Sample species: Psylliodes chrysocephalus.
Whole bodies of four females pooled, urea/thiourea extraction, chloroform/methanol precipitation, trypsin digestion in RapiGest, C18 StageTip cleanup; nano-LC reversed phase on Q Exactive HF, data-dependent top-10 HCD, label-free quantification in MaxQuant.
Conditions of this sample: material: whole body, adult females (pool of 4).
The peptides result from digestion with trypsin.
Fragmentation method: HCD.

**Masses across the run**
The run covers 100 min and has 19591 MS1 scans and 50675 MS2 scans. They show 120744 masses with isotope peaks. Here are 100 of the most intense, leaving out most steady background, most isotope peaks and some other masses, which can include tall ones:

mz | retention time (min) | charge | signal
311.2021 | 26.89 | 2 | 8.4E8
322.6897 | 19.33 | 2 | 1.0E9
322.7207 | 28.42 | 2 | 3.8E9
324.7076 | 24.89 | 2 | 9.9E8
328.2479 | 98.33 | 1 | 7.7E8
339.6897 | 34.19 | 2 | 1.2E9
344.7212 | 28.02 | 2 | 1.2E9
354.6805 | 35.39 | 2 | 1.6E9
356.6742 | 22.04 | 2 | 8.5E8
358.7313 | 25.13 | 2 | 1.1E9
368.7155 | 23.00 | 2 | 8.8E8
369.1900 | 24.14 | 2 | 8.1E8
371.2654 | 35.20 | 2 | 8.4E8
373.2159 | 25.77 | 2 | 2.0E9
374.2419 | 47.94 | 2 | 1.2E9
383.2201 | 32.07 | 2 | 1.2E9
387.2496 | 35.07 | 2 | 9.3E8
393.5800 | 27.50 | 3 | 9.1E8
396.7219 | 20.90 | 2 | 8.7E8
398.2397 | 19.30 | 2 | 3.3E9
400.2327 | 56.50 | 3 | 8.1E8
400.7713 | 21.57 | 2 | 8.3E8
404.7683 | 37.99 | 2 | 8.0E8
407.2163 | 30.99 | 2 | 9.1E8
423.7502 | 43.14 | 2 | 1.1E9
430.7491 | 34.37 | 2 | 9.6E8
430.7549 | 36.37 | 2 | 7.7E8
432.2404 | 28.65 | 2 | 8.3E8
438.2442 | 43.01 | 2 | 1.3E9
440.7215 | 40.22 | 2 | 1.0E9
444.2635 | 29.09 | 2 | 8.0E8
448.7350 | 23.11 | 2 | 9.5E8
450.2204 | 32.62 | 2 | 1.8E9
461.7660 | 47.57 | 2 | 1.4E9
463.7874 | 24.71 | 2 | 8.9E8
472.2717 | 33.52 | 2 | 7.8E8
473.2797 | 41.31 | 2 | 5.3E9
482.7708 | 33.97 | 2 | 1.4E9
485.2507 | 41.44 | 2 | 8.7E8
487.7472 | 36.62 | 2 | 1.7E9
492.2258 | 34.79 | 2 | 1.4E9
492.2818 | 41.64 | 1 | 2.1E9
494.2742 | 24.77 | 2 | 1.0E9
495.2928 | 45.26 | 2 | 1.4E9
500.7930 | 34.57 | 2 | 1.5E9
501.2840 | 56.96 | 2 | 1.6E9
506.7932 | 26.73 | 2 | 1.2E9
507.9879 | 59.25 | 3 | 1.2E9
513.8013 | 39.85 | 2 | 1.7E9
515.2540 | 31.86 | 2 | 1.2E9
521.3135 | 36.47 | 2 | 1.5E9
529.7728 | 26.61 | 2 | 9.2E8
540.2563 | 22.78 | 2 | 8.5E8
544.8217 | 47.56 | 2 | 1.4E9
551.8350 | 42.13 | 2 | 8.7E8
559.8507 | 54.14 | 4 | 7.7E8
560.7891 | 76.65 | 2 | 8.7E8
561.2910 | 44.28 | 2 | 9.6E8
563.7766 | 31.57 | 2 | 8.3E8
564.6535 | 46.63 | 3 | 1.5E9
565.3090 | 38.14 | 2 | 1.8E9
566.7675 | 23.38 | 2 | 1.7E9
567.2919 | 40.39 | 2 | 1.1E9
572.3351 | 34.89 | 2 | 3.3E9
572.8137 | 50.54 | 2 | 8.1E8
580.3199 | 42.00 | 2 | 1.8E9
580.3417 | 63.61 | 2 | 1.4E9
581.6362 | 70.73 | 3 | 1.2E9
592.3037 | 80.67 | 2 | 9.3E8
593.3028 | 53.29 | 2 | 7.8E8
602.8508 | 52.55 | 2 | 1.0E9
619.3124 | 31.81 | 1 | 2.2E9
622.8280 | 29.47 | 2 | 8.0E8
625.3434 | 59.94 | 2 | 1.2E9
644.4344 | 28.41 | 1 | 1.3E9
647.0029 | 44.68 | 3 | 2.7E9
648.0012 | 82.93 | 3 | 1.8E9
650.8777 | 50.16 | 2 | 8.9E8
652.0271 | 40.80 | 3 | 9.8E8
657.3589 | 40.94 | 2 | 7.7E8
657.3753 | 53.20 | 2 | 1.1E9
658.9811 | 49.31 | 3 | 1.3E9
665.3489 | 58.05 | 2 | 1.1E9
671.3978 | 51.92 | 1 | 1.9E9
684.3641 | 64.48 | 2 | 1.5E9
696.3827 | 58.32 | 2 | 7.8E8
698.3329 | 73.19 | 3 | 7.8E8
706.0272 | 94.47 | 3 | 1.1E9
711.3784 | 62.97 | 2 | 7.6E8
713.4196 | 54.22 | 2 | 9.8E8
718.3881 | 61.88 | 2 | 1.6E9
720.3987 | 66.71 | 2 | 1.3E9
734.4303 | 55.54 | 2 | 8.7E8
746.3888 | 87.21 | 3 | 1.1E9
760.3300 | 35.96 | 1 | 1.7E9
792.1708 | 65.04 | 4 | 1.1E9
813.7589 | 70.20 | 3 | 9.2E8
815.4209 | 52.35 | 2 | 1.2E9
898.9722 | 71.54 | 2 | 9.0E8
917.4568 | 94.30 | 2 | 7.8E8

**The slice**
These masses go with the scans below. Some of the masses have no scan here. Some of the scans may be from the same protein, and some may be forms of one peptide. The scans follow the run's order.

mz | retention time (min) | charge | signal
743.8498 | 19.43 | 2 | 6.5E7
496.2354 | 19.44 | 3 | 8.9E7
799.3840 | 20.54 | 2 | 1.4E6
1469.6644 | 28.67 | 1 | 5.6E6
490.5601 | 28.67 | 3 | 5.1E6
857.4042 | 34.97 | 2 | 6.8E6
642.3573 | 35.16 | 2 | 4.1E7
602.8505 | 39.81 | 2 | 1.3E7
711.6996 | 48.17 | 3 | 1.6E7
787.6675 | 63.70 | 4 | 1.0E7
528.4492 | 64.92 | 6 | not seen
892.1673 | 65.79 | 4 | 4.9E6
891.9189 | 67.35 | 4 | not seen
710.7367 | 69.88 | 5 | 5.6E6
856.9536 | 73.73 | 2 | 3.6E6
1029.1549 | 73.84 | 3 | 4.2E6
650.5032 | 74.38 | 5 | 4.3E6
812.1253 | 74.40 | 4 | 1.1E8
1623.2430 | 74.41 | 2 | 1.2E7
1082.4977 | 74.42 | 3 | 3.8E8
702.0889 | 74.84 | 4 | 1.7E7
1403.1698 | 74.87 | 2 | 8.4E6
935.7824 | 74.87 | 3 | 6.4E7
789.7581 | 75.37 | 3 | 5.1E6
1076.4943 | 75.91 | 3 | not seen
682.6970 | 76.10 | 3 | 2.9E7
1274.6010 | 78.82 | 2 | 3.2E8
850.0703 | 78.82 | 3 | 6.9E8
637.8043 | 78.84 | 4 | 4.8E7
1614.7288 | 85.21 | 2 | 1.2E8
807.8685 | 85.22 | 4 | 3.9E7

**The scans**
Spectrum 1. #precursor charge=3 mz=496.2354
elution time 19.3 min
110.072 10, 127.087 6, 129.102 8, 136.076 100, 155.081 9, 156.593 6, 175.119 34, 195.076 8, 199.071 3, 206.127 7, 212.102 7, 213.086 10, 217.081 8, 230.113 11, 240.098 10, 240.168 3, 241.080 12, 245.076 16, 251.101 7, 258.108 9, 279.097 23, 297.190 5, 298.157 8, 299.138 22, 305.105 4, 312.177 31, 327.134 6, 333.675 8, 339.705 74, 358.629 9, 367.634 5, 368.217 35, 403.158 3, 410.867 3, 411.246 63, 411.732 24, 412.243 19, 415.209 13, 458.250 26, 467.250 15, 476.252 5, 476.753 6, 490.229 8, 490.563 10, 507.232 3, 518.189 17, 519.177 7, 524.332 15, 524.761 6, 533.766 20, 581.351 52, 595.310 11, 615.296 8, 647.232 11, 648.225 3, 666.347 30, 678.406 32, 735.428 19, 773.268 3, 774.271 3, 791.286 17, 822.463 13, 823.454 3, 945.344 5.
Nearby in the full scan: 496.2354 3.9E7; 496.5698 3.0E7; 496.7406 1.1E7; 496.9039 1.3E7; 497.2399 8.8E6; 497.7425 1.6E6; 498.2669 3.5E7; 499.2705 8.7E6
Top candidate: QEYDESGPGIVHR (confident, 99%)
Protein: Actin (PSYICH_LOCUS1990, A0A9P0G364)
Peak assignments: 175.119 y1 | 312.177 y2 | 156.593 y2 2+ | 411.246 y3 | 206.127 y3 2+ | 524.332 y4 | 581.351 y5 | 678.406 y6 | 339.705 y6 2+ | 735.428 y7 | 368.217 y7 2+ | 822.463 y8 | 411.732 y8 2+ | 476.252 y9 2+ | 533.766 y10 2+ | 615.296 y11 2+ | 258.108 b2 | 467.250 y9-H2O 2+ | 524.761 y10-H2O 2+ | 240.098 b2-H2O | 241.080 b2-NH3 | 403.158 b3-H2O | 518.189 b4-H2O | 519.177 b4-NH3 | 647.232 b5-H2O | 791.286 b7-H2O | 230.113 a2 | 490.229 prec-H2O 3+ | 490.563 prec-NH3 3+ | 127.087 internal GP-CO | 155.081 internal GP | 199.071 internal ES-H2O | 212.102 internal GPG | 217.081 internal ES | 245.076 internal DE | 251.101 internal YD-CO | 279.097 internal YD | 110.072 immonium H | 136.076 immonium Y | 476.753 y9 2+ iso1

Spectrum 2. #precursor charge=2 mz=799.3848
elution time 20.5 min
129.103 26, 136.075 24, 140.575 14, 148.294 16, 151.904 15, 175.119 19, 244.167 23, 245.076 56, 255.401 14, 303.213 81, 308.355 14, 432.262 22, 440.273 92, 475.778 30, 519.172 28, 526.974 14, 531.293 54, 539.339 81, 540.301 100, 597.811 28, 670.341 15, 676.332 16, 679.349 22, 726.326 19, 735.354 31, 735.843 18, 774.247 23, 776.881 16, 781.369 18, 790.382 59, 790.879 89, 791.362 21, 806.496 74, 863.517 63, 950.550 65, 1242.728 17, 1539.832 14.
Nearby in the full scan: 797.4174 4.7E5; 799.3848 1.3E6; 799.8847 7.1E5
Top candidate: (-17.03)-QEYDESGPGIVHRK (confident, 99%)
Protein: Actin (PSYICH_LOCUS1990, A0A9P0G364)
Peak assignments: 303.213 y2 | 440.273 y3 | 539.339 y4 | 806.496 y7 | 863.517 y8 | 432.262 y8 2+ | 950.550 y9 | 475.778 y9 2+ | 540.301 y10 2+ | 597.811 y11 2+ | 679.349 y12 2+ | 519.172 b4 | 726.326 b13 2+ | 129.103 y1-H2O | 531.293 y10-H2O 2+ | 670.341 y12-H2O 2+ | 735.354 y13-NH3 2+ | 774.247 b7-H2O | 790.382 prec-H2O 2+ | 245.076 internal DE | 136.075 immonium Y | 790.879 prec-H2O 2+ iso1

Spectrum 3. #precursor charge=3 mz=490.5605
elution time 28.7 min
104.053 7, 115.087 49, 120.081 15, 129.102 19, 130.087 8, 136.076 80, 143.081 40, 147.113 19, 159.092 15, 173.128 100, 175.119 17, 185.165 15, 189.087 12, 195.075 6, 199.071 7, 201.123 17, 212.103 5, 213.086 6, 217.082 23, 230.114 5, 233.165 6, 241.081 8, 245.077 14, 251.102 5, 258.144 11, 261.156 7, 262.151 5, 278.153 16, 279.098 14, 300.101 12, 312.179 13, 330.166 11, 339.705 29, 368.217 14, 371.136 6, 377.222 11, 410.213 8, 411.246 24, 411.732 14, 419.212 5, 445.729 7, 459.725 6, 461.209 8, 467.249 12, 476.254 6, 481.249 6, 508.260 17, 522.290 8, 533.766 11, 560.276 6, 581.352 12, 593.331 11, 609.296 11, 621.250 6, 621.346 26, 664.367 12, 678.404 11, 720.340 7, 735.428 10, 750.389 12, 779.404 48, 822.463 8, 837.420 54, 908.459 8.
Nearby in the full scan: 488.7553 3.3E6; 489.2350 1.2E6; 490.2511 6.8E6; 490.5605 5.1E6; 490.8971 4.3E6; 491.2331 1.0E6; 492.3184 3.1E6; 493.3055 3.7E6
Against scan 1, the neutral mass is about 17.02 Da lighter. Recurring here: that scan's y6, y6 2+, y7, y7 2+, y8, y8 2+, y9 2+ and y10 2+. Moved by the same mass: scan 1's b2 to 241.081.
Top candidate: (-17.03)-QEYDESGPGIVHR (confident, 99%)
Protein: Actin (PSYICH_LOCUS1990, A0A9P0G364)
Peak assignments: 175.119 y1 | 312.179 y2 | 411.246 y3 | 581.352 y5 | 678.404 y6 | 339.705 y6 2+ | 735.428 y7 | 368.217 y7 2+ | 822.463 y8 | 411.732 y8 2+ | 476.254 y9 2+ | 533.766 y10 2+ | 241.081 b2 | 467.249 y9-H2O 2+ | 213.086 a2 | 212.103 internal GPG | 136.076 immonium Y
Looks chimeric with: AASELMVMK, 2+, precursor 490.25. Ions: 143.081 b2 | 147.113 y1 | 230.114 b3 | 278.153 y2 | 377.222 y3 | 508.260 y4 | 621.346 y5 | 750.389 y6 | 837.420 y7 | 908.459 y8

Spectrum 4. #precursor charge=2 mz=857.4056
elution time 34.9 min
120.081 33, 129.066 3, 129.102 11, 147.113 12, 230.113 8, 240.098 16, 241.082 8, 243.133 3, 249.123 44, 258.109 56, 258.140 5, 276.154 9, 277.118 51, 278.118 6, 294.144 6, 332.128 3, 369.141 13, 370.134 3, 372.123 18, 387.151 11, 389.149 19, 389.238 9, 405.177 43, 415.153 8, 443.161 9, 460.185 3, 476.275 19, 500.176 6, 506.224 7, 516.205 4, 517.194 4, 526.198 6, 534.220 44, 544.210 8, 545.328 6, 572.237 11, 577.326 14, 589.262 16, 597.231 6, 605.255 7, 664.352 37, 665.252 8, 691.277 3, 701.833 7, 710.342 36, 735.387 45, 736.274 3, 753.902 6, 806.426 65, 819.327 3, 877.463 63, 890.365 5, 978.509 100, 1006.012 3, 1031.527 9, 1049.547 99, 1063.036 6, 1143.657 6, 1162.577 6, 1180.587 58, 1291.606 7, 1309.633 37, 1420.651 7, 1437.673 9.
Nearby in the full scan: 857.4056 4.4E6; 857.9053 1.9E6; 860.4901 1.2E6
Top candidate: FEQEMATAAASTSLEK (confident, 99%)
Protein: Actin (PSYICH_LOCUS1990, A0A9P0G364)
Peak assignments: 147.113 y1 | 276.154 y2 | 389.238 y3 | 476.275 y4 | 664.352 y6 | 735.387 y7 | 806.426 y8 | 877.463 y9 | 978.509 y10 | 1049.547 y11 | 1180.587 y12 | 1309.633 y13 | 277.118 b2 | 405.177 b3 | 534.220 b4 | 129.102 y1-H2O | 1031.527 y11-H2O | 1162.577 y12-H2O | 710.342 y14-H2O 2+ | 516.205 b4-H2O | 517.194 b4-NH3 | 819.327 b7-H2O | 890.365 b8-H2O | 1420.651 b14-H2O | 249.123 a2 | 506.224 a4 | 230.113 internal AAS | 240.098 internal EQ-H2O | 243.133 internal LE | 258.109 internal EQ | 332.128 internal EMA | 369.141 internal EQE-H2O | 387.151 internal EQE | 389.149 internal QEM | 460.185 internal QEMA | 120.081 immonium F

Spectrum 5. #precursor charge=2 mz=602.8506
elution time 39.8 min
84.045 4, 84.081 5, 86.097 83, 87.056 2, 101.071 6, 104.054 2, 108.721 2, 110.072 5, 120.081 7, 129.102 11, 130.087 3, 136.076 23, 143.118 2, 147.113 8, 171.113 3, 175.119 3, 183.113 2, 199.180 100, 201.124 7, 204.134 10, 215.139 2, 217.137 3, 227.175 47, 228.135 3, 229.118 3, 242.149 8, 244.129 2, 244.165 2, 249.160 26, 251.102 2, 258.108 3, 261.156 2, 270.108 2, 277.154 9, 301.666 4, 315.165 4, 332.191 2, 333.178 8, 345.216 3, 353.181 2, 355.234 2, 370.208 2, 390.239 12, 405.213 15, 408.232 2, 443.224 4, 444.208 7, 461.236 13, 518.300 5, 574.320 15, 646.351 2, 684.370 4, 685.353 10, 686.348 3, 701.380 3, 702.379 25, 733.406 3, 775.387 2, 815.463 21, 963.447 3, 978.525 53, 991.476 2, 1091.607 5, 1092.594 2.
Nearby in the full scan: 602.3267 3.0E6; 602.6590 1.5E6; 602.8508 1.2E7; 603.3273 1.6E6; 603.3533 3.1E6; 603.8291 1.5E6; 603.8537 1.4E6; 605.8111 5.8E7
Top candidate: IIYIQIQEGK (confident, 99%)
Protein: Uncharacterized protein (PSYICH_LOCUS9051, A0A9P0GAM3)
Peak assignments: 147.113 y1 | 204.134 y2 | 333.178 y3 | 461.236 y4 | 574.320 y5 | 702.379 y6 | 815.463 y7 | 408.232 y7 2+ | 978.525 y8 | 1091.607 y9 | 227.175 b2 | 390.239 b3 | 129.102 y1-H2O | 130.087 y1-NH3 | 315.165 y3-H2O | 443.224 y4-H2O | 444.208 y4-NH3 | 684.370 y6-H2O | 685.353 y6-NH3 | 199.180 a2 | 242.149 internal IQ | 249.160 internal IY-CO | 258.108 internal QE | 277.154 internal IY | 355.234 internal IQI | 370.208 internal QIQ | 405.213 internal YIQ | 518.300 internal IYIQ | 84.045 immonium E-H2O | 84.081 immonium K-NH3 | 86.097 immonium L/I | 101.071 immonium Q | 136.076 immonium Y

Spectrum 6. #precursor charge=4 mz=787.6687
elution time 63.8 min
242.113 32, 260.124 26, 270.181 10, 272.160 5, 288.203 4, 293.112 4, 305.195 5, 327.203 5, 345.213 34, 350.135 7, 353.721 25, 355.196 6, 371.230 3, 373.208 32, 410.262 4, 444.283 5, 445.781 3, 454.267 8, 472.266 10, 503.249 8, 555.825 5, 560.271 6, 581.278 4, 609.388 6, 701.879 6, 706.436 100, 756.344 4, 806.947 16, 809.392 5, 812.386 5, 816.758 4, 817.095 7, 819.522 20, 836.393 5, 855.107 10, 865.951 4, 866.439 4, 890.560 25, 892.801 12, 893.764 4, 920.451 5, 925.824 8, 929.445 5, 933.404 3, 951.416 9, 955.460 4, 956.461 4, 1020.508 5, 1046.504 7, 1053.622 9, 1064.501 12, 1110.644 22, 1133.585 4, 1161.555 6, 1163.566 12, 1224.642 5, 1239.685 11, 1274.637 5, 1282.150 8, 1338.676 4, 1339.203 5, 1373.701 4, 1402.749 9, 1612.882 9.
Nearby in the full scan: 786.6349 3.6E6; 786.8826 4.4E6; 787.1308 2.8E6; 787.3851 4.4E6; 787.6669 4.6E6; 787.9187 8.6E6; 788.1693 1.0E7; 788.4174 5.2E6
Top candidate: TTGIVLDSGD(-18.01)GVTHTVPIYEGYALPHAILR (tentative, 45%) or TTGIVLDS(-18.01)GDGVTHTVPIYEGYALPHAILR (doubtful, 15%) or TTGIVLDSGDGVTHT(-18.01)VPIYEGYALPHAILR (doubtful, 10%) or TTGIVLDSGDGVT(-18.01)HTVPIYEGYALPHAILR (doubtful, 10%)
Same sequence; the site is what is uncertain.
Protein: Actin (PSYICH_LOCUS1990, A0A9P0G364), if the peptide is right
Peak assignments under the best match: 288.203 y2 | 609.388 y5 | 305.195 y5 2+ | 706.436 y6 | 353.721 y6 2+ | 819.522 y7 | 410.262 y7 2+ | 890.560 y8 | 445.781 y8 2+ | 1053.622 y9 | 1110.644 y10 | 555.825 y10 2+ | 1239.685 y11 | 1402.749 y12 | 701.879 y12 2+ | 1612.882 y14 | 806.947 y14 2+ | 1224.642 y23 2+ | 816.758 y23 3+ | 1282.150 y24 2+ | 855.107 y24 3+ | 892.801 y25 3+ | 925.824 y26 3+ | 260.124 b3 | 373.208 b4 | 1338.676 b26 2+ | 345.213 y6-NH3 2+ | 242.113 b3-H2O | 355.196 b4-H2O | 454.267 b5-H2O | 270.181 internal GIV | 272.160 internal TGI | 293.112 internal YE | 350.135 internal YEG | 371.230 internal TGIV | 503.249 internal PIYE | 560.271 internal PIYEG | 817.095 y23 3+ iso1

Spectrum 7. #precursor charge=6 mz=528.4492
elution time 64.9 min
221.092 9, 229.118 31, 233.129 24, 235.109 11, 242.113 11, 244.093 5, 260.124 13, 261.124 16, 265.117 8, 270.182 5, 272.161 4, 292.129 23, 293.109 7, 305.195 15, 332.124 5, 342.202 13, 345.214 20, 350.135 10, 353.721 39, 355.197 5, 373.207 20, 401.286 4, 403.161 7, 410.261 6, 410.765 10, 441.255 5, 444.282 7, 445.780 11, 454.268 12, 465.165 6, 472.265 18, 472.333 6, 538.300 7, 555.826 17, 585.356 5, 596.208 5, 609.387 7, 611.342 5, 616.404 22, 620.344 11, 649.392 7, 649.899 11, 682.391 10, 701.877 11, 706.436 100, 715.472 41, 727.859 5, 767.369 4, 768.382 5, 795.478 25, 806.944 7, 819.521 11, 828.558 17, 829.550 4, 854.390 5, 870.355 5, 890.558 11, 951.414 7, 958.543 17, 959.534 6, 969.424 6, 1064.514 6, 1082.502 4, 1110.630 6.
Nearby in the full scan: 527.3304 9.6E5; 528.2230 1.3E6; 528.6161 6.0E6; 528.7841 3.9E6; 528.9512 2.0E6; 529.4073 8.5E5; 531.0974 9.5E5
Top candidate: TTGIVLDSGDGVTHTVPIYEGYALPHAILR (fairly confident, 90%)
Protein: Actin (PSYICH_LOCUS1990, A0A9P0G364)
Peak assignments: 401.286 y3 | 609.387 y5 | 305.195 y5 2+ | 706.436 y6 | 353.721 y6 2+ | 819.521 y7 | 410.261 y7 2+ | 890.558 y8 | 445.780 y8 2+ | 1110.630 y10 | 555.826 y10 2+ | 620.344 y11 2+ | 701.877 y12 2+ | 806.944 y14 2+ | 538.300 y14 3+ | 260.124 b3 | 373.207 b4 | 585.356 b6 | 727.859 b15 2+ | 611.342 y11-H2O 2+ | 242.113 b3-H2O | 355.197 b4-H2O | 454.268 b5-H2O | 768.382 b16-H2O 2+ | 345.214 a4 | 221.092 internal GY | 229.118 internal LD | 235.109 internal YA | 270.182 internal GIV | 272.161 internal TGI | 292.129 internal GYA | 332.124 internal YEG-H2O | 350.135 internal YEG

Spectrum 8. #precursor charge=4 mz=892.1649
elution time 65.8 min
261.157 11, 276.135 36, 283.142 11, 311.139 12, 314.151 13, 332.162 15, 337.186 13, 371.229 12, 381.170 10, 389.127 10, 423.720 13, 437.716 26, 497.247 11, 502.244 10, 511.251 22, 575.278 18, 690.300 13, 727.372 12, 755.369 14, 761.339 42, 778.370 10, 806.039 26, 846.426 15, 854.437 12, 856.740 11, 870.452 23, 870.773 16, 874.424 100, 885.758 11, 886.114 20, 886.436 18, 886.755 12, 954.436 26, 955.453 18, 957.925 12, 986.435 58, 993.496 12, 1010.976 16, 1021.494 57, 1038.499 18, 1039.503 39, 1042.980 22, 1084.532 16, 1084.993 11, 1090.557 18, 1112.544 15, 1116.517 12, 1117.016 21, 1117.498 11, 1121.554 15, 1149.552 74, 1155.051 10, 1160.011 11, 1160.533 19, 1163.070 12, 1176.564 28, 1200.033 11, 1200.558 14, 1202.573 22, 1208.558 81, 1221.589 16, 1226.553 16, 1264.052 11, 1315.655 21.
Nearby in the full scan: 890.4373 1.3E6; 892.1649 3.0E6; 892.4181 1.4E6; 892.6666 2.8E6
Top candidate: FRC(+57.02)PEALFQPSFLGM(+15.99)ESC(+57.02)GIHETVYNSIMK with an M+1 precursor (fairly confident, 90%)
Protein: Actin (PSYICH_LOCUS1990, A0A9P0G364)
Peak assignments: 755.369 y6 | 854.437 y7 | 1084.532 y9 | 1221.589 y10 | 957.925 y16 2+ | 986.435 y17 2+ | 1042.980 y18 2+ | 1116.517 y19 2+ | 1160.011 y20 2+ | 1208.558 y21 2+ | 806.039 y21 3+ | 690.300 b5 | 761.339 b6 | 381.170 b6 2+ | 874.424 b7 | 437.716 b7 2+ | 1021.494 b8 | 511.251 b8 2+ | 1149.552 b9 | 575.278 b9 2+ | 954.436 y17-CH4SO 2+ | 1010.976 y18-CH4SO 2+ | 1200.033 y21-NH3 2+ | 1264.052 y22-NH3 2+ | 502.244 b8-H2O 2+ | 846.426 a7 | 993.496 a8 | 1121.554 a9 | 261.157 internal LF | 276.135 internal FQ | 314.151 internal PSF-H2O | 332.162 internal PSF | 1117.016 y19 2+ iso1

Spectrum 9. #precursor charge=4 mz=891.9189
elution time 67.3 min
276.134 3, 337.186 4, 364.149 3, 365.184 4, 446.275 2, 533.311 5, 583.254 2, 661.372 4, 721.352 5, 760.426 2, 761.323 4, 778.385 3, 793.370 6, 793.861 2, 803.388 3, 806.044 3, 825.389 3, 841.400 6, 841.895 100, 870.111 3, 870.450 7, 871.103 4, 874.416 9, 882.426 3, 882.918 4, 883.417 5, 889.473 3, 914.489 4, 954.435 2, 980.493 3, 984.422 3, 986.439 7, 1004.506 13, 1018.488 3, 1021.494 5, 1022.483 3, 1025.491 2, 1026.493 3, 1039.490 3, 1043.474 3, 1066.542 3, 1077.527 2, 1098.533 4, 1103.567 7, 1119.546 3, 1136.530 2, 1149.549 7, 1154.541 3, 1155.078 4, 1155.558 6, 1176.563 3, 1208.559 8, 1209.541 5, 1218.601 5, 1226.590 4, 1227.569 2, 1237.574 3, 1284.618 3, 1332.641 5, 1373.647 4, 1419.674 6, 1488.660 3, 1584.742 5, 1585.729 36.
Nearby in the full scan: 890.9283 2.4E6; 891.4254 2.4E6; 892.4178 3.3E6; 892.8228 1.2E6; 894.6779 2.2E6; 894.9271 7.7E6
Top candidate: FRC(+57.02)PEALFQPSFLGMESC(+57.02)GIHETVYNSIM(+15.99)K (tentative, 55%) or FRC(+57.02)PEALFQPSFLGM(+15.99)ESC(+57.02)GIHETVYNSIMK (doubtful, 5%)
Same sequence; the site is what is uncertain.
Protein: Actin (PSYICH_LOCUS1990, A0A9P0G364), if the peptide is right
Peak assignments under the best match: 870.450 y7 | 1237.574 y10 | 986.439 y17 2+ | 1208.559 y21 2+ | 806.044 y21 3+ | 874.416 b7 | 1021.494 b8 | 1149.549 b9 | 1332.641 y11-H2O | 954.435 y17-CH4SO 2+ | 1176.563 y21-CH4SO 2+ | 882.426 b15-H2O 2+ | 882.918 b15-NH3 2+ | 883.417 b15-NH3 2+ iso1

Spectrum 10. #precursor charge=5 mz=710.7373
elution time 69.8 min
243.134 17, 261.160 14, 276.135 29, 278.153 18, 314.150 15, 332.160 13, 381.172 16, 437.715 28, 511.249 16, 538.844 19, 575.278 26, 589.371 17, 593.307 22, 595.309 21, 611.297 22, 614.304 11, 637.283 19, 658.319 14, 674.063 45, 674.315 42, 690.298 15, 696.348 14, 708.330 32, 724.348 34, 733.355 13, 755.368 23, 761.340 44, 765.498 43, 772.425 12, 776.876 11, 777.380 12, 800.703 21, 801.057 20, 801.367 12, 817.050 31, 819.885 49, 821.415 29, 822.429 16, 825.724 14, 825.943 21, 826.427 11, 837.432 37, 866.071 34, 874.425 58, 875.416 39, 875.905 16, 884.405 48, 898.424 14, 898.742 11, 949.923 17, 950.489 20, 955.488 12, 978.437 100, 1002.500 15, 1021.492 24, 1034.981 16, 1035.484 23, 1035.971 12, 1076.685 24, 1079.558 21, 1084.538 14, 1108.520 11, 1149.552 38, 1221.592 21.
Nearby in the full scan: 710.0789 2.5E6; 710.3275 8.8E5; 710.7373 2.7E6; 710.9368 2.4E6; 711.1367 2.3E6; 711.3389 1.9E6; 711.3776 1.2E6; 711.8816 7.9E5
Top candidate: FRC(+57.02)PEALFQPSFLGMESC(+57.02)GIHETVYNSIMK with an M+1 precursor (confident, 99%)
Protein: Actin (PSYICH_LOCUS1990, A0A9P0G364)
Peak assignments: 278.153 y2 | 755.368 y6 | 955.488 y8 | 1084.538 y9 | 1221.592 y10 | 611.297 y10 2+ | 696.348 y12 2+ | 819.885 y14 2+ | 884.405 y15 2+ | 949.923 y16 2+ | 978.437 y17 2+ | 1034.981 y18 2+ | 1108.520 y19 2+ | 800.703 y21 3+ | 690.298 b5 | 761.340 b6 | 381.172 b6 2+ | 874.425 b7 | 437.715 b7 2+ | 1021.492 b8 | 511.249 b8 2+ | 1149.552 b9 | 575.278 b9 2+ | 658.319 b11-H2O 2+ | 261.160 internal LF | 276.135 internal FQ | 314.150 internal PSF-H2O | 332.160 internal PSF | 1035.484 y18 2+ iso1

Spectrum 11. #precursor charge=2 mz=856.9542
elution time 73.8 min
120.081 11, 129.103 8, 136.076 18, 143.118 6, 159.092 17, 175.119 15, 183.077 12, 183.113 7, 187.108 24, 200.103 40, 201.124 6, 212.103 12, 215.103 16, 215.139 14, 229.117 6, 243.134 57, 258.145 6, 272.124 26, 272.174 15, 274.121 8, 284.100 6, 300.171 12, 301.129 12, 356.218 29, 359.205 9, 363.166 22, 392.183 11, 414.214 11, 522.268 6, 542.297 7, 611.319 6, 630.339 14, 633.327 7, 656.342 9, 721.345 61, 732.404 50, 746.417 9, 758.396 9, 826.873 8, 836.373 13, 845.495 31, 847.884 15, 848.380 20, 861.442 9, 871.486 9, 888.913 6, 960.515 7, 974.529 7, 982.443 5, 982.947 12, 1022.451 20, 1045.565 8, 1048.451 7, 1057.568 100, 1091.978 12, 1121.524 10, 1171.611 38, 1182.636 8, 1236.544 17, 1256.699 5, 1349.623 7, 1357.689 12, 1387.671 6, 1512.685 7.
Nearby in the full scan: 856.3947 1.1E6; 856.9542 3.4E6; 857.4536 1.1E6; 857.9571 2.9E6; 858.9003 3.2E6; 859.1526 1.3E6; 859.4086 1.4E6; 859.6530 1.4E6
Top candidate: IELWNPDIPIYSPR (confident, 99%)
Protein: Uncharacterized protein (PSYICH_LOCUS9051, A0A9P0GAM3)
Peak assignments: 175.119 y1 | 272.174 y2 | 359.205 y3 | 522.268 y4 | 732.404 y6 | 845.495 y7 | 960.515 y8 | 1057.568 y9 | 1171.611 y10 | 1357.689 y11 | 243.134 b2 | 356.218 b3 | 542.297 b4 | 656.342 b5 | 215.139 a2 | 201.124 internal DI-CO | 212.103 internal NP | 229.117 internal DI | 300.171 internal LW | 301.129 internal WN | 414.214 internal LWN | 136.076 immonium Y | 159.092 immonium W

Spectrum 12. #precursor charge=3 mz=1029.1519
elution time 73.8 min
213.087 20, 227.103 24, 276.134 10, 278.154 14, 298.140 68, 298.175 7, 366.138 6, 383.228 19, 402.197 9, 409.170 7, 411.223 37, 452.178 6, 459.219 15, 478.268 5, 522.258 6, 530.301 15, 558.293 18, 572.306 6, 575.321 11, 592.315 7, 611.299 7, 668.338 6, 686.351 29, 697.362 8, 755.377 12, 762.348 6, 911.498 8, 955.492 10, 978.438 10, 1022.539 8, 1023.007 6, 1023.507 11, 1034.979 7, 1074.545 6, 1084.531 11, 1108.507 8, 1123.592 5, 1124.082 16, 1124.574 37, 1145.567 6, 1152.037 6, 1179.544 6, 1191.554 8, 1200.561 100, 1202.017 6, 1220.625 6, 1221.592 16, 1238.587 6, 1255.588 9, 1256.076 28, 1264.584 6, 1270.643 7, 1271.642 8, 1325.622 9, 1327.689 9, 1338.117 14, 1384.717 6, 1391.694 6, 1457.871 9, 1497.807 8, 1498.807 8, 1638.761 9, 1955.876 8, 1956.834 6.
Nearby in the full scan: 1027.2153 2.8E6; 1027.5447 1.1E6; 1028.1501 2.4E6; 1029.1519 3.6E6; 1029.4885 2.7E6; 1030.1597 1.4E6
Top candidate: PEALFQPSFLGMESC(+57.02)GIHETVYNSIMK (confident, 99%)
Protein: Actin (PSYICH_LOCUS1990, A0A9P0G364)
Peak assignments: 278.154 y2 | 478.268 y4 | 592.315 y5 | 755.377 y6 | 955.492 y8 | 1084.531 y9 | 1221.592 y10 | 611.299 y10 2+ | 1391.694 y12 | 1638.761 y14 | 1955.876 y17 | 978.438 y17 2+ | 1034.979 y18 2+ | 1108.507 y19 2+ | 1152.037 y20 2+ | 1200.561 y21 2+ | 1264.584 y22 2+ | 1338.117 y23 2+ | 227.103 b2 | 298.140 b3 | 411.223 b4 | 558.293 b5 | 686.351 b6 | 1191.554 y21-H2O 2+ | 1255.588 y22-H2O 2+ | 1256.076 y22-NH3 2+ | 668.338 b6-H2O | 383.228 a4 | 530.301 a5 | 276.134 internal FQ

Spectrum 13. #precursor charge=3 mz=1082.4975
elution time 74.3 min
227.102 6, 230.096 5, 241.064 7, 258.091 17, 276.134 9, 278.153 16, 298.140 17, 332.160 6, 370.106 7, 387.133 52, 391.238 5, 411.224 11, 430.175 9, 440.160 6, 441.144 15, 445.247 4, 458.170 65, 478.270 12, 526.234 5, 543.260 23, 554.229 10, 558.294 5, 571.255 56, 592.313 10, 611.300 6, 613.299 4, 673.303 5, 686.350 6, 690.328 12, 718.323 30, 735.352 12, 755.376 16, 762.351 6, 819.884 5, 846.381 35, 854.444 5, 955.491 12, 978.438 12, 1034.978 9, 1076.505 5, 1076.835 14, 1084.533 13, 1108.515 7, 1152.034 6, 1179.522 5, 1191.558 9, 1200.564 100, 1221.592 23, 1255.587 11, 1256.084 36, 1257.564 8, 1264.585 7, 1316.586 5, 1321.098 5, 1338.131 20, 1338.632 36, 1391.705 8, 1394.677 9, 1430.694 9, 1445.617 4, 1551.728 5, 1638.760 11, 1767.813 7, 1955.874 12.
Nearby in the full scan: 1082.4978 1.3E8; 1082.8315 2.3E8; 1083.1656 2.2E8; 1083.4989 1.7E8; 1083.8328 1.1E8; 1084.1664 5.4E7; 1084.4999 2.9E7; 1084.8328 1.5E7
Compared with scan 12, the neutral mass is about 160.04 Da heavier. The peaks in common include that scan's y17, y17 2+, y18 2+, y19 2+, y20 2+, y21 2+, y22 2+ and y23 2+. Moved by the same mass: scan 12's b2 to 387.133 (b3 here), b3 to 458.170 (b4 here), b4 to 571.255 (b5 here), b5 to 718.323 (b6 here), b6 to 846.381 (b7 here).
Top candidate: C(+57.02)PEALFQPSFLGMESC(+57.02)GIHETVYNSIMK (confident, 99%)
Protein: Actin (PSYICH_LOCUS1990, A0A9P0G364)
Peak assignments: 278.153 y2 | 391.238 y3 | 478.270 y4 | 592.313 y5 | 755.376 y6 | 854.444 y7 | 955.491 y8 | 1084.533 y9 | 1221.592 y10 | 611.300 y10 2+ | 1391.705 y12 | 1551.728 y13 | 1638.760 y14 | 819.884 y14 2+ | 1767.813 y15 | 1955.874 y17 | 978.438 y17 2+ | 1034.978 y18 2+ | 1108.515 y19 2+ | 1152.034 y20 2+ | 1200.564 y21 2+ | 1264.585 y22 2+ | 1338.131 y23 2+ | 258.091 b2 | 387.133 b3 | 458.170 b4 | 571.255 b5 | 718.323 b6 | 846.381 b7 | 1191.558 y21-H2O 2+ | 1255.587 y22-H2O 2+ | 440.160 b4-H2O | 230.096 a2 | 430.175 a4 | 543.260 a5 | 690.328 a6 | 227.102 internal PE | 276.134 internal FQ | 298.140 internal PEA | 332.160 internal PSF | 411.224 internal PEAL | 445.247 internal PSFL | 558.294 internal PEALF | 686.350 internal PEALFQ | 1338.632 y23 2+ iso1

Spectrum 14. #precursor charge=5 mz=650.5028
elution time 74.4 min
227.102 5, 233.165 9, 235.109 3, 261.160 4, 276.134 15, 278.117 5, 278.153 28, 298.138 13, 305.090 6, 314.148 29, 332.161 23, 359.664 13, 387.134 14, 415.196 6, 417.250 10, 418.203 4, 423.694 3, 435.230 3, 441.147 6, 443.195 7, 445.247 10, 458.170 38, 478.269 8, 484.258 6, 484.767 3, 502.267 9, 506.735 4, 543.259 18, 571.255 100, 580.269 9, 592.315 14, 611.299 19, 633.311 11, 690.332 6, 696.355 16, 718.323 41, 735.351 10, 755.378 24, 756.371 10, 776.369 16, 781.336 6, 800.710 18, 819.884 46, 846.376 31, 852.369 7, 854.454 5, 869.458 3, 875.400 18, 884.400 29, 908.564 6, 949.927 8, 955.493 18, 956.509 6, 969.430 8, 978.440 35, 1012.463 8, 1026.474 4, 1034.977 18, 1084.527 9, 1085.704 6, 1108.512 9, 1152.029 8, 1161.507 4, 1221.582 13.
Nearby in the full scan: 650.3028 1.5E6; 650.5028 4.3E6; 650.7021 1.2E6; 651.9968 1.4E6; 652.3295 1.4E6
Top candidate: C(+57.02)PEALFQPSFLGMESC(+57.02)GIHETVYNSIMK with an M+3 precursor (confident, 99%)
Protein: Actin (PSYICH_LOCUS1990, A0A9P0G364)
Peak assignments: 278.153 y2 | 478.269 y4 | 592.315 y5 | 755.378 y6 | 854.454 y7 | 955.493 y8 | 1084.527 y9 | 1221.582 y10 | 611.299 y10 2+ | 696.355 y12 2+ | 776.369 y13 2+ | 819.884 y14 2+ | 884.400 y15 2+ | 949.927 y16 2+ | 978.440 y17 2+ | 1034.977 y18 2+ | 1108.512 y19 2+ | 1152.029 y20 2+ | 800.710 y21 3+ | 387.134 b3 | 458.170 b4 | 571.255 b5 | 718.323 b6 | 846.376 b7 | 875.400 y15-H2O 2+ | 969.430 y17-H2O 2+ | 1026.474 y18-NH3 2+ | 1012.463 b9-H2O | 543.259 a5 | 690.332 a6 | 227.102 internal PE | 233.165 internal LF-CO | 235.109 internal SF | 261.160 internal LF | 276.134 internal FQ | 298.138 internal PEA | 305.090 internal SC(+57.02)G | 314.148 internal PSF-H2O | 332.161 internal PSF | 445.247 internal PSFL | 502.267 internal PSFLG | 633.311 internal PSFLGM

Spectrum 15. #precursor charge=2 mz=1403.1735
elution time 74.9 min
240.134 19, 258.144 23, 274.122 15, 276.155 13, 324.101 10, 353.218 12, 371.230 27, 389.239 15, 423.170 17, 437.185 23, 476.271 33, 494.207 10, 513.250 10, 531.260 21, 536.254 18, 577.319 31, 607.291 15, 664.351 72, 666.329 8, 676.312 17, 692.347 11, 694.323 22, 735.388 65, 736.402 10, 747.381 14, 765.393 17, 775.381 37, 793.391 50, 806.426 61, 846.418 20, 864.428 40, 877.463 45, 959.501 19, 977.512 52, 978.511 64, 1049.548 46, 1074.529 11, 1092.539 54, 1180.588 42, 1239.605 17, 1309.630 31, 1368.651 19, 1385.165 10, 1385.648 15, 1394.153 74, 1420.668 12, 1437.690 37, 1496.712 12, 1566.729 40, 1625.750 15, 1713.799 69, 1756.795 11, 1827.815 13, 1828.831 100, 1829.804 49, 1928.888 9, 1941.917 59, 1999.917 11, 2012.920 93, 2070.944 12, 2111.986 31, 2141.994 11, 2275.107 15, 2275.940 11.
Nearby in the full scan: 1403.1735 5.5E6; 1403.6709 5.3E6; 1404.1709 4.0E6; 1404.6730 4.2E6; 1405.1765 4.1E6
Relative to scan 4, the neutral mass is about 1091.54 Da heavier. Recurring here: that scan's y6, y7, y8, y9, y10, y11, y12 and y13. Moved by the same mass: that scan's b2 to 1368.651 (b11 here), b3 to 1496.712 (b12 here), b4 to 1625.750 (b13 here).
Top candidate: EKLC(+57.02)YVALDFEQEMATAAASTSLEK (confident, 99%)
Protein: Actin (PSYICH_LOCUS1990, A0A9P0G364)
Peak assignments: 276.155 y2 | 389.239 y3 | 476.271 y4 | 577.319 y5 | 664.351 y6 | 735.388 y7 | 806.426 y8 | 877.463 y9 | 978.511 y10 | 1049.548 y11 | 1180.588 y12 | 1309.630 y13 | 1437.690 y14 | 1566.729 y15 | 1713.799 y16 | 1828.831 y17 | 1941.917 y18 | 258.144 b2 | 371.230 b3 | 531.260 b4 | 694.323 b5 | 793.391 b6 | 864.428 b7 | 977.512 b8 | 1092.539 b9 | 1239.605 b10 | 1368.651 b11 | 1496.712 b12 | 1625.750 b13 | 1756.795 b14 | 1827.815 b15 | 1928.888 b16 | 1999.917 b17 | 2070.944 b18 | 2141.994 b19 | 1420.668 y14-NH3 | 240.134 b2-H2O | 353.218 b3-H2O | 513.250 b4-H2O | 676.312 b5-H2O | 775.381 b6-H2O | 846.418 b7-H2O | 959.501 b8-H2O | 1074.529 b9-H2O | 666.329 a5 | 765.393 a6 | 1394.153 prec-H2O 2+ | 274.122 internal LC(+57.02) | 324.101 internal C(+57.02)Y | 423.170 internal C(+57.02)YV | 437.185 internal LC(+57.02)Y | 494.207 internal C(+57.02)YVA | 536.254 internal LC(+57.02)YV

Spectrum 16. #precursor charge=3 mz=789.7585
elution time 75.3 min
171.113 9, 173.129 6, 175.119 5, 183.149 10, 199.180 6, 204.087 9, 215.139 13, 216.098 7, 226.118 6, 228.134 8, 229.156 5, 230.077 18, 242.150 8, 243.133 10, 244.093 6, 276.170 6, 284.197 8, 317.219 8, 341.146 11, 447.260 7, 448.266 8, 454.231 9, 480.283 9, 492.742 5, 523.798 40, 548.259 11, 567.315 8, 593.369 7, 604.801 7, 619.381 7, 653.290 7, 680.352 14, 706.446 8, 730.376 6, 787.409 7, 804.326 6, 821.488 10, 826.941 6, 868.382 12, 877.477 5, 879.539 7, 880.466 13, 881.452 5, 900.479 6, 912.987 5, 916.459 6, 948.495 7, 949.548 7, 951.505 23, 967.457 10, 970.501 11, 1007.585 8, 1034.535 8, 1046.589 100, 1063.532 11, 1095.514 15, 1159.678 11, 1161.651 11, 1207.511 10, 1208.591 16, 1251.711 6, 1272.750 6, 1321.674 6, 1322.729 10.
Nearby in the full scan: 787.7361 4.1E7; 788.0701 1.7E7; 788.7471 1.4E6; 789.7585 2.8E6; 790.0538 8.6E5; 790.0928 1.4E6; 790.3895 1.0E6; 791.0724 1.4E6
Top candidate: FKDFDSQVQLLPQDILYGIK (confident, 99%)
Protein: Uncharacterized protein (PSYICH_LOCUS9051, A0A9P0GAM3)
Peak assignments: 317.219 y3 | 480.283 y4 | 593.369 y5 | 706.446 y6 | 821.488 y7 | 949.548 y8 | 1046.589 y9 | 523.798 y9 2+ | 1159.678 y10 | 1272.750 y11 | 276.170 b2 | 653.290 b5 | 868.382 b7 | 967.457 b8 | 1095.514 b9 | 548.259 b9 2+ | 1208.591 b10 | 604.801 b10 2+ | 1321.674 b11 | 171.113 internal GI | 216.098 internal SQ | 226.118 internal PQ | 228.134 internal QV | 242.150 internal QL | 244.093 internal QD | 341.146 internal PQD | 447.260 internal ILYG | 454.231 internal LPQD | 567.315 internal PQDIL | 730.376 internal PQDILY

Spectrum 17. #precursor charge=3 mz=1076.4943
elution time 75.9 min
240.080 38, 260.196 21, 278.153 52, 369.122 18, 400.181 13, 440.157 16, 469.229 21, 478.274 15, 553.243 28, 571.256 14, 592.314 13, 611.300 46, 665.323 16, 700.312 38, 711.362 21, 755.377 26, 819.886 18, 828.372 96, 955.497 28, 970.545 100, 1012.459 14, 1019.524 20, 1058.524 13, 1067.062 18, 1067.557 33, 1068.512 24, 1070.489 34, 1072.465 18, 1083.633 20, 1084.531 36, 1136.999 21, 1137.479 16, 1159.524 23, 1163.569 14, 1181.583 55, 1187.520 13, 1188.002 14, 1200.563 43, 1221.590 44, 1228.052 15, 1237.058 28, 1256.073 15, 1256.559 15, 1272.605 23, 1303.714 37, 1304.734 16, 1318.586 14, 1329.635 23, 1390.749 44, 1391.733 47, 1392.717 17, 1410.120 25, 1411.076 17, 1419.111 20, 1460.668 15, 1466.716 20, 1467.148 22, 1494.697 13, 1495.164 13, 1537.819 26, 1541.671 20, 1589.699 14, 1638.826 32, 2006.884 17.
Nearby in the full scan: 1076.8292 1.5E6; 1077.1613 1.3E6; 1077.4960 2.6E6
Top candidate: C(+57.02)PE(-18.01)ALFQPSFLGMESC(+57.02)GIHETVYNSIMK (doubtful, 25%) or PC(+57.02)E(-18.01)ALFQPSFLGMESC(+57.02)GIHETVYNSIMK (doubtful, 15%)
The order of two neighbouring residues is in doubt.
Protein: Actin (PSYICH_LOCUS1990, A0A9P0G364), if the peptide is right
Peak assignments under the best match: 278.153 y2 | 478.274 y4 | 592.314 y5 | 755.377 y6 | 955.497 y8 | 1084.531 y9 | 1221.590 y10 | 611.300 y10 2+ | 819.886 y14 2+ | 1200.563 y21 2+ | 369.122 b3 | 440.157 b4 | 553.243 b5 | 700.312 b6 | 828.372 b7 | 1012.459 b9 | 1159.524 b10 | 1272.605 b11 | 1329.635 b12 | 1460.668 b13 | 1589.699 b14 | 2006.884 b18 | 1072.465 b19 2+ | 1136.999 b20 2+ | 1187.520 b21 2+ | 1237.058 b22 2+ | 1318.586 b23 2+ | 1419.111 b25 2+ | 1256.073 y22-NH3 2+ | 240.080 b2-H2O | 1228.052 b22-H2O 2+ | 1410.120 b25-H2O 2+ | 1467.148 b26-NH3 2+ | 1070.489 prec-H2O 3+

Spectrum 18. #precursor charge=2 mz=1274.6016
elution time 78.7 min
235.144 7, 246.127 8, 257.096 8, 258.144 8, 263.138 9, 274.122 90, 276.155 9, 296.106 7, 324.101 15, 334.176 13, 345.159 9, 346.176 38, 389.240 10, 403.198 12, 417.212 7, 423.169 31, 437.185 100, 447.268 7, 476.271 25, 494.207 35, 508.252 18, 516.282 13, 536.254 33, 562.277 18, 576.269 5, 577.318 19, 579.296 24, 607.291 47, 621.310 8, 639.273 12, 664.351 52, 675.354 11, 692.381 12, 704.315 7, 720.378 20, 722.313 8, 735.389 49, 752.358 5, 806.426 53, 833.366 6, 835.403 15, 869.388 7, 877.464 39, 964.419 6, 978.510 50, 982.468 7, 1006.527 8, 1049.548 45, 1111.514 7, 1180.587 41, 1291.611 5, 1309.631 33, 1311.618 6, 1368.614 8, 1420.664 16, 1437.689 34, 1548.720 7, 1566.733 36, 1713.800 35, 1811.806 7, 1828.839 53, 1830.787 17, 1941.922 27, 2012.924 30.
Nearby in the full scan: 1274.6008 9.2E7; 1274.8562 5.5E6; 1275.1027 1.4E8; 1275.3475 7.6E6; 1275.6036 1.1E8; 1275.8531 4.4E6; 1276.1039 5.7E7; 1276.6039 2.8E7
Relative to scan 15, this peptide measures about 257.14 Da lighter. Recurring here: that scan's y11, y12, y13, y14, y15, y16, y17 and y18. Moved by the same mass: scan 15's b4 to 274.122 (b2 here), b5 to 437.185 (b3 here), b6 to 536.254 (b4 here), b7 to 607.291 (b5 here), b8 to 720.378 (b6 here).
Top candidate: LC(+57.02)YVALDFEQEMATAAASTSLEK (confident, 99%)
Protein: Actin (PSYICH_LOCUS1990, A0A9P0G364)
Peak assignments: 276.155 y2 | 389.240 y3 | 476.271 y4 | 577.318 y5 | 664.351 y6 | 735.389 y7 | 806.426 y8 | 877.464 y9 | 978.510 y10 | 1049.548 y11 | 1180.587 y12 | 1309.631 y13 | 1437.689 y14 | 1566.733 y15 | 1713.800 y16 | 1828.839 y17 | 1941.922 y18 | 274.122 b2 | 437.185 b3 | 536.254 b4 | 607.291 b5 | 720.378 b6 | 835.403 b7 | 982.468 b8 | 1111.514 b9 | 1368.614 b11 | 258.144 y2-H2O | 1291.611 y13-H2O | 1420.664 y14-NH3 | 1548.720 y15-H2O | 1811.806 y17-NH3 | 246.127 a2 | 579.296 a5 | 692.381 a6 | 235.144 internal YV-CO | 263.138 internal YV | 296.106 internal C(+57.02)Y-CO | 324.101 internal C(+57.02)Y | 334.176 internal YVA | 423.169 internal C(+57.02)YV | 494.207 internal C(+57.02)YVA

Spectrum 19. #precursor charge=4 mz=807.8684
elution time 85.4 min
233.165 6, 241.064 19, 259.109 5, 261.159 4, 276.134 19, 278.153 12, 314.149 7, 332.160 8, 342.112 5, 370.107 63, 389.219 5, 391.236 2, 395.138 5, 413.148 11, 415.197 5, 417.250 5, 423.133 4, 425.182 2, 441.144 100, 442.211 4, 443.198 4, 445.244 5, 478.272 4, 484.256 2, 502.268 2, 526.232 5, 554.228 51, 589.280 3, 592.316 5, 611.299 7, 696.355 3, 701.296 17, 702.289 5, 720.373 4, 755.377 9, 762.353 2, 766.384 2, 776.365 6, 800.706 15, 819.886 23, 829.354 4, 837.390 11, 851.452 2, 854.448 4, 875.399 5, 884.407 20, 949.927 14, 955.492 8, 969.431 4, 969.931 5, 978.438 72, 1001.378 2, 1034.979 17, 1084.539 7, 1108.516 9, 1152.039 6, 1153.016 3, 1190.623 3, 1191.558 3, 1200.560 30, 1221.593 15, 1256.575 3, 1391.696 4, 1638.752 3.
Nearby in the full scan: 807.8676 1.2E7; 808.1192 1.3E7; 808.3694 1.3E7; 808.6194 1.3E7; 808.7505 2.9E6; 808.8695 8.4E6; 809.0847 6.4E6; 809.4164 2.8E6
Against scan 13, the neutral mass is about 17.03 Da lighter. The peaks in common include scan 13's y12, y14, y14 2+, y17 2+, y18 2+, y19 2+, y20 2+ and y21 2+. Shifted by that mass: that scan's b2 to 241.064, b3 to 370.107, b4 to 441.144, b5 to 554.228, b6 to 701.296.
Top candidate: C(+39.99)PEALFQPSFLGMESC(+57.02)GIHETVYNSIMK (leaning, 75%)
Protein: Actin (PSYICH_LOCUS1990, A0A9P0G364), if the peptide is right
Peak assignments: 278.153 y2 | 391.236 y3 | 478.272 y4 | 592.316 y5 | 755.377 y6 | 854.448 y7 | 955.492 y8 | 1084.539 y9 | 1221.593 y10 | 611.299 y10 2+ | 1391.696 y12 | 696.355 y12 2+ | 776.365 y13 2+ | 1638.752 y14 | 819.886 y14 2+ | 884.407 y15 2+ | 949.927 y16 2+ | 978.438 y17 2+ | 1034.979 y18 2+ | 1108.516 y19 2+ | 1152.039 y20 2+ | 1200.560 y21 2+ | 800.706 y21 3+ | 241.064 b2 | 370.107 b3 | 441.144 b4 | 554.228 b5 | 701.296 b6 | 829.354 b7 | 875.399 y15-H2O 2+ | 969.431 y17-H2O 2+ | 969.931 y17-NH3 2+ | 1191.558 y21-H2O 2+ | 423.133 b4-H2O | 1256.575 b11-NH3 | 342.112 a3 | 413.148 a4 | 526.232 a5 | 233.165 internal LF-CO | 261.159 internal LF | 276.134 internal FQ | 314.149 internal PSF-H2O | 332.160 internal PSF | 389.219 internal LFQ | 445.244 internal PSFL | 502.268 internal PSFLG

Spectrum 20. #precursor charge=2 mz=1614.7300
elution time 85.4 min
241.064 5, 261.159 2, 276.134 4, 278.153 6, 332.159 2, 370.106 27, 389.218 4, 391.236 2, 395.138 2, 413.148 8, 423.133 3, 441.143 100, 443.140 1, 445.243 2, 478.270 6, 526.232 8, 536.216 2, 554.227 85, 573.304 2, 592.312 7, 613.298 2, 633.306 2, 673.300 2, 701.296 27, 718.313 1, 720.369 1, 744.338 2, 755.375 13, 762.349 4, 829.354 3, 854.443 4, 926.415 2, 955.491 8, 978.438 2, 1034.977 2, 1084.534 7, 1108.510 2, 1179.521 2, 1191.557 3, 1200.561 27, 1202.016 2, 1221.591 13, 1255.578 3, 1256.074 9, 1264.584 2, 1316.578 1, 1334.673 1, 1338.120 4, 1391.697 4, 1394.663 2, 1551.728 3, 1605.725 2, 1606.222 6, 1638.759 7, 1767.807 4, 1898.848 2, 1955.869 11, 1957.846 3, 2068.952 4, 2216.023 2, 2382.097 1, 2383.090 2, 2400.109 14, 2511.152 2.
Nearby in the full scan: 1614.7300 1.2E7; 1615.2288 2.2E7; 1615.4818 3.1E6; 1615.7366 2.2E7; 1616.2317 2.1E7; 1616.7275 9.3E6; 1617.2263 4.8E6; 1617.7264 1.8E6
Relative to scan 13, the neutral mass is about 17.03 Da lighter. Shared peaks include scan 13's y15, y17, y17 2+, y18 2+, y19 2+, y21 2+, y22 2+ and y23 2+. Shifted by that mass: scan 13's b2 to 241.064, b3 to 370.106, b4 to 441.143, b5 to 554.227, b6 to 701.296.
Top candidate: C(+39.99)PEALFQPSFLGMESC(+57.02)GIHETVYNSIMK (leaning, 75%)
Protein: Actin (PSYICH_LOCUS1990, A0A9P0G364), if the peptide is right
Peak assignments: 278.153 y2 | 391.236 y3 | 478.270 y4 | 592.312 y5 | 755.375 y6 | 854.443 y7 | 955.491 y8 | 1084.534 y9 | 1221.591 y10 | 1334.673 y11 | 1391.697 y12 | 1551.728 y13 | 1638.759 y14 | 1767.807 y15 | 1898.848 y16 | 1955.869 y17 | 978.438 y17 2+ | 2068.952 y18 | 1034.977 y18 2+ | 2216.023 y19 | 1108.510 y19 2+ | 2400.109 y21 | 1200.561 y21 2+ | 1264.584 y22 2+ | 1338.120 y23 2+ | 1394.663 y24 2+ | 241.064 b2 | 370.106 b3 | 441.143 b4 | 554.227 b5 | 701.296 b6 | 829.354 b7 | 926.415 b8 | 2382.097 y21-H2O | 2383.090 y21-NH3 | 1191.557 y21-H2O 2+ | 2511.152 y22-NH3 | 1256.074 y22-NH3 2+ | 423.133 b4-H2O | 536.216 b5-H2O | 1255.578 b11-H2O | 413.148 a4 | 526.232 a5 | 673.300 a6 | 1605.725 prec-H2O 2+ | 1606.222 prec-NH3 2+ | 261.159 internal LF | 276.134 internal FQ | 332.159 internal PSF | 389.218 internal LFQ | 445.243 internal PSFL | 633.306 internal PSFLGM

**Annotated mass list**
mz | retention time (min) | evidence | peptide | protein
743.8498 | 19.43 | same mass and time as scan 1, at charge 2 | QEYDESGPGIVHR | Actin (A0A9P0G364)
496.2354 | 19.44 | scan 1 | QEYDESGPGIVHR | Actin (A0A9P0G364)
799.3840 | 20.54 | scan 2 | (-17.03)-QEYDESGPGIVHRK | Actin (A0A9P0G364)
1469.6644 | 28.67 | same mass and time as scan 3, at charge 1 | (-17.03)-QEYDESGPGIVHR | Actin (A0A9P0G364)
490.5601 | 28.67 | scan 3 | (-17.03)-QEYDESGPGIVHR | Actin (A0A9P0G364)
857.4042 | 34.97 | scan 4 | FEQEMATAAASTSLEK | Actin (A0A9P0G364)
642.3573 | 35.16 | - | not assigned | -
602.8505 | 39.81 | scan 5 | IIYIQIQEGK | Uncharacterized protein (A0A9P0GAM3)
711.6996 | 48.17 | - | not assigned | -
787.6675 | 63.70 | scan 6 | TTGIVLDSGD(-18.01)GVTHTVPIYEGYALPHAILR (only a guess) | Actin (A0A9P0G364), if the peptide is right
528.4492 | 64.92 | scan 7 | TTGIVLDSGDGVTHTVPIYEGYALPHAILR | Actin (A0A9P0G364)
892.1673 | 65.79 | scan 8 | FRC(+57.02)PEALFQPSFLGM(+15.99)ESC(+57.02)GIHETVYNSIMK with an M+1 precursor | Actin (A0A9P0G364)
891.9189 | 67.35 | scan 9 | FRC(+57.02)PEALFQPSFLGMESC(+57.02)GIHETVYNSIM(+15.99)K (uncertain) | Actin (A0A9P0G364), if the peptide is right
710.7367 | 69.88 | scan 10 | FRC(+57.02)PEALFQPSFLGMESC(+57.02)GIHETVYNSIMK with an M+1 precursor | Actin (A0A9P0G364)
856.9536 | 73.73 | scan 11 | IELWNPDIPIYSPR | Uncharacterized protein (A0A9P0GAM3)
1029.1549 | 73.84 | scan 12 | PEALFQPSFLGMESC(+57.02)GIHETVYNSIMK | Actin (A0A9P0G364)
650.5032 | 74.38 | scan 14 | C(+57.02)PEALFQPSFLGMESC(+57.02)GIHETVYNSIMK with an M+3 precursor | Actin (A0A9P0G364)
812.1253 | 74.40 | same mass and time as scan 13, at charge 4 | C(+57.02)PEALFQPSFLGMESC(+57.02)GIHETVYNSIMK | Actin (A0A9P0G364)
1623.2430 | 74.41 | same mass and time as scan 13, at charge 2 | C(+57.02)PEALFQPSFLGMESC(+57.02)GIHETVYNSIMK | Actin (A0A9P0G364)
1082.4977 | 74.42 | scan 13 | C(+57.02)PEALFQPSFLGMESC(+57.02)GIHETVYNSIMK | Actin (A0A9P0G364)
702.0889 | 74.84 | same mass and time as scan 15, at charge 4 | EKLC(+57.02)YVALDFEQEMATAAASTSLEK | Actin (A0A9P0G364)
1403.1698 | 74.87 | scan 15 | EKLC(+57.02)YVALDFEQEMATAAASTSLEK | Actin (A0A9P0G364)
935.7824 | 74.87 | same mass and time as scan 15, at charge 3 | EKLC(+57.02)YVALDFEQEMATAAASTSLEK | Actin (A0A9P0G364)
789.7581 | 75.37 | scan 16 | FKDFDSQVQLLPQDILYGIK | Uncharacterized protein (A0A9P0GAM3)
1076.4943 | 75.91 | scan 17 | C(+57.02)PE(-18.01)ALFQPSFLGMESC(+57.02)GIHETVYNSIMK (only a guess) | Actin (A0A9P0G364), if the peptide is right
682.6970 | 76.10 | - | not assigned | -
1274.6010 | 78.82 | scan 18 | LC(+57.02)YVALDFEQEMATAAASTSLEK | Actin (A0A9P0G364)
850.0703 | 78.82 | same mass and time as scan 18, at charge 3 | LC(+57.02)YVALDFEQEMATAAASTSLEK | Actin (A0A9P0G364)
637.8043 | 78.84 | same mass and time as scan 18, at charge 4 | LC(+57.02)YVALDFEQEMATAAASTSLEK | Actin (A0A9P0G364)
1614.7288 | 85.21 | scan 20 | C(+39.99)PEALFQPSFLGMESC(+57.02)GIHETVYNSIMK (uncertain) | Actin (A0A9P0G364), if the peptide is right
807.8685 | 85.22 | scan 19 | C(+39.99)PEALFQPSFLGMESC(+57.02)GIHETVYNSIMK (uncertain) | Actin (A0A9P0G364), if the peptide is right

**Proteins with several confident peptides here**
- Scans 1, 2, 3, 4, 7, 8, 10, 12, 13, 14, 15 and 18: 9 peptides of Actin (PSYICH_LOCUS1990, A0A9P0G364). These scans cover residues 149-178, 215-239, 256-285 and 361-374 of its 376 residues. Scans 6, 9, 17, 19 and 20 may belong here too.
- Scans 5, 11 and 16: 3 peptides of Uncharacterized protein (PSYICH_LOCUS9051, A0A9P0GAM3). These scans cover residues 64-83, 418-427 and 529-542 of its 637 residues.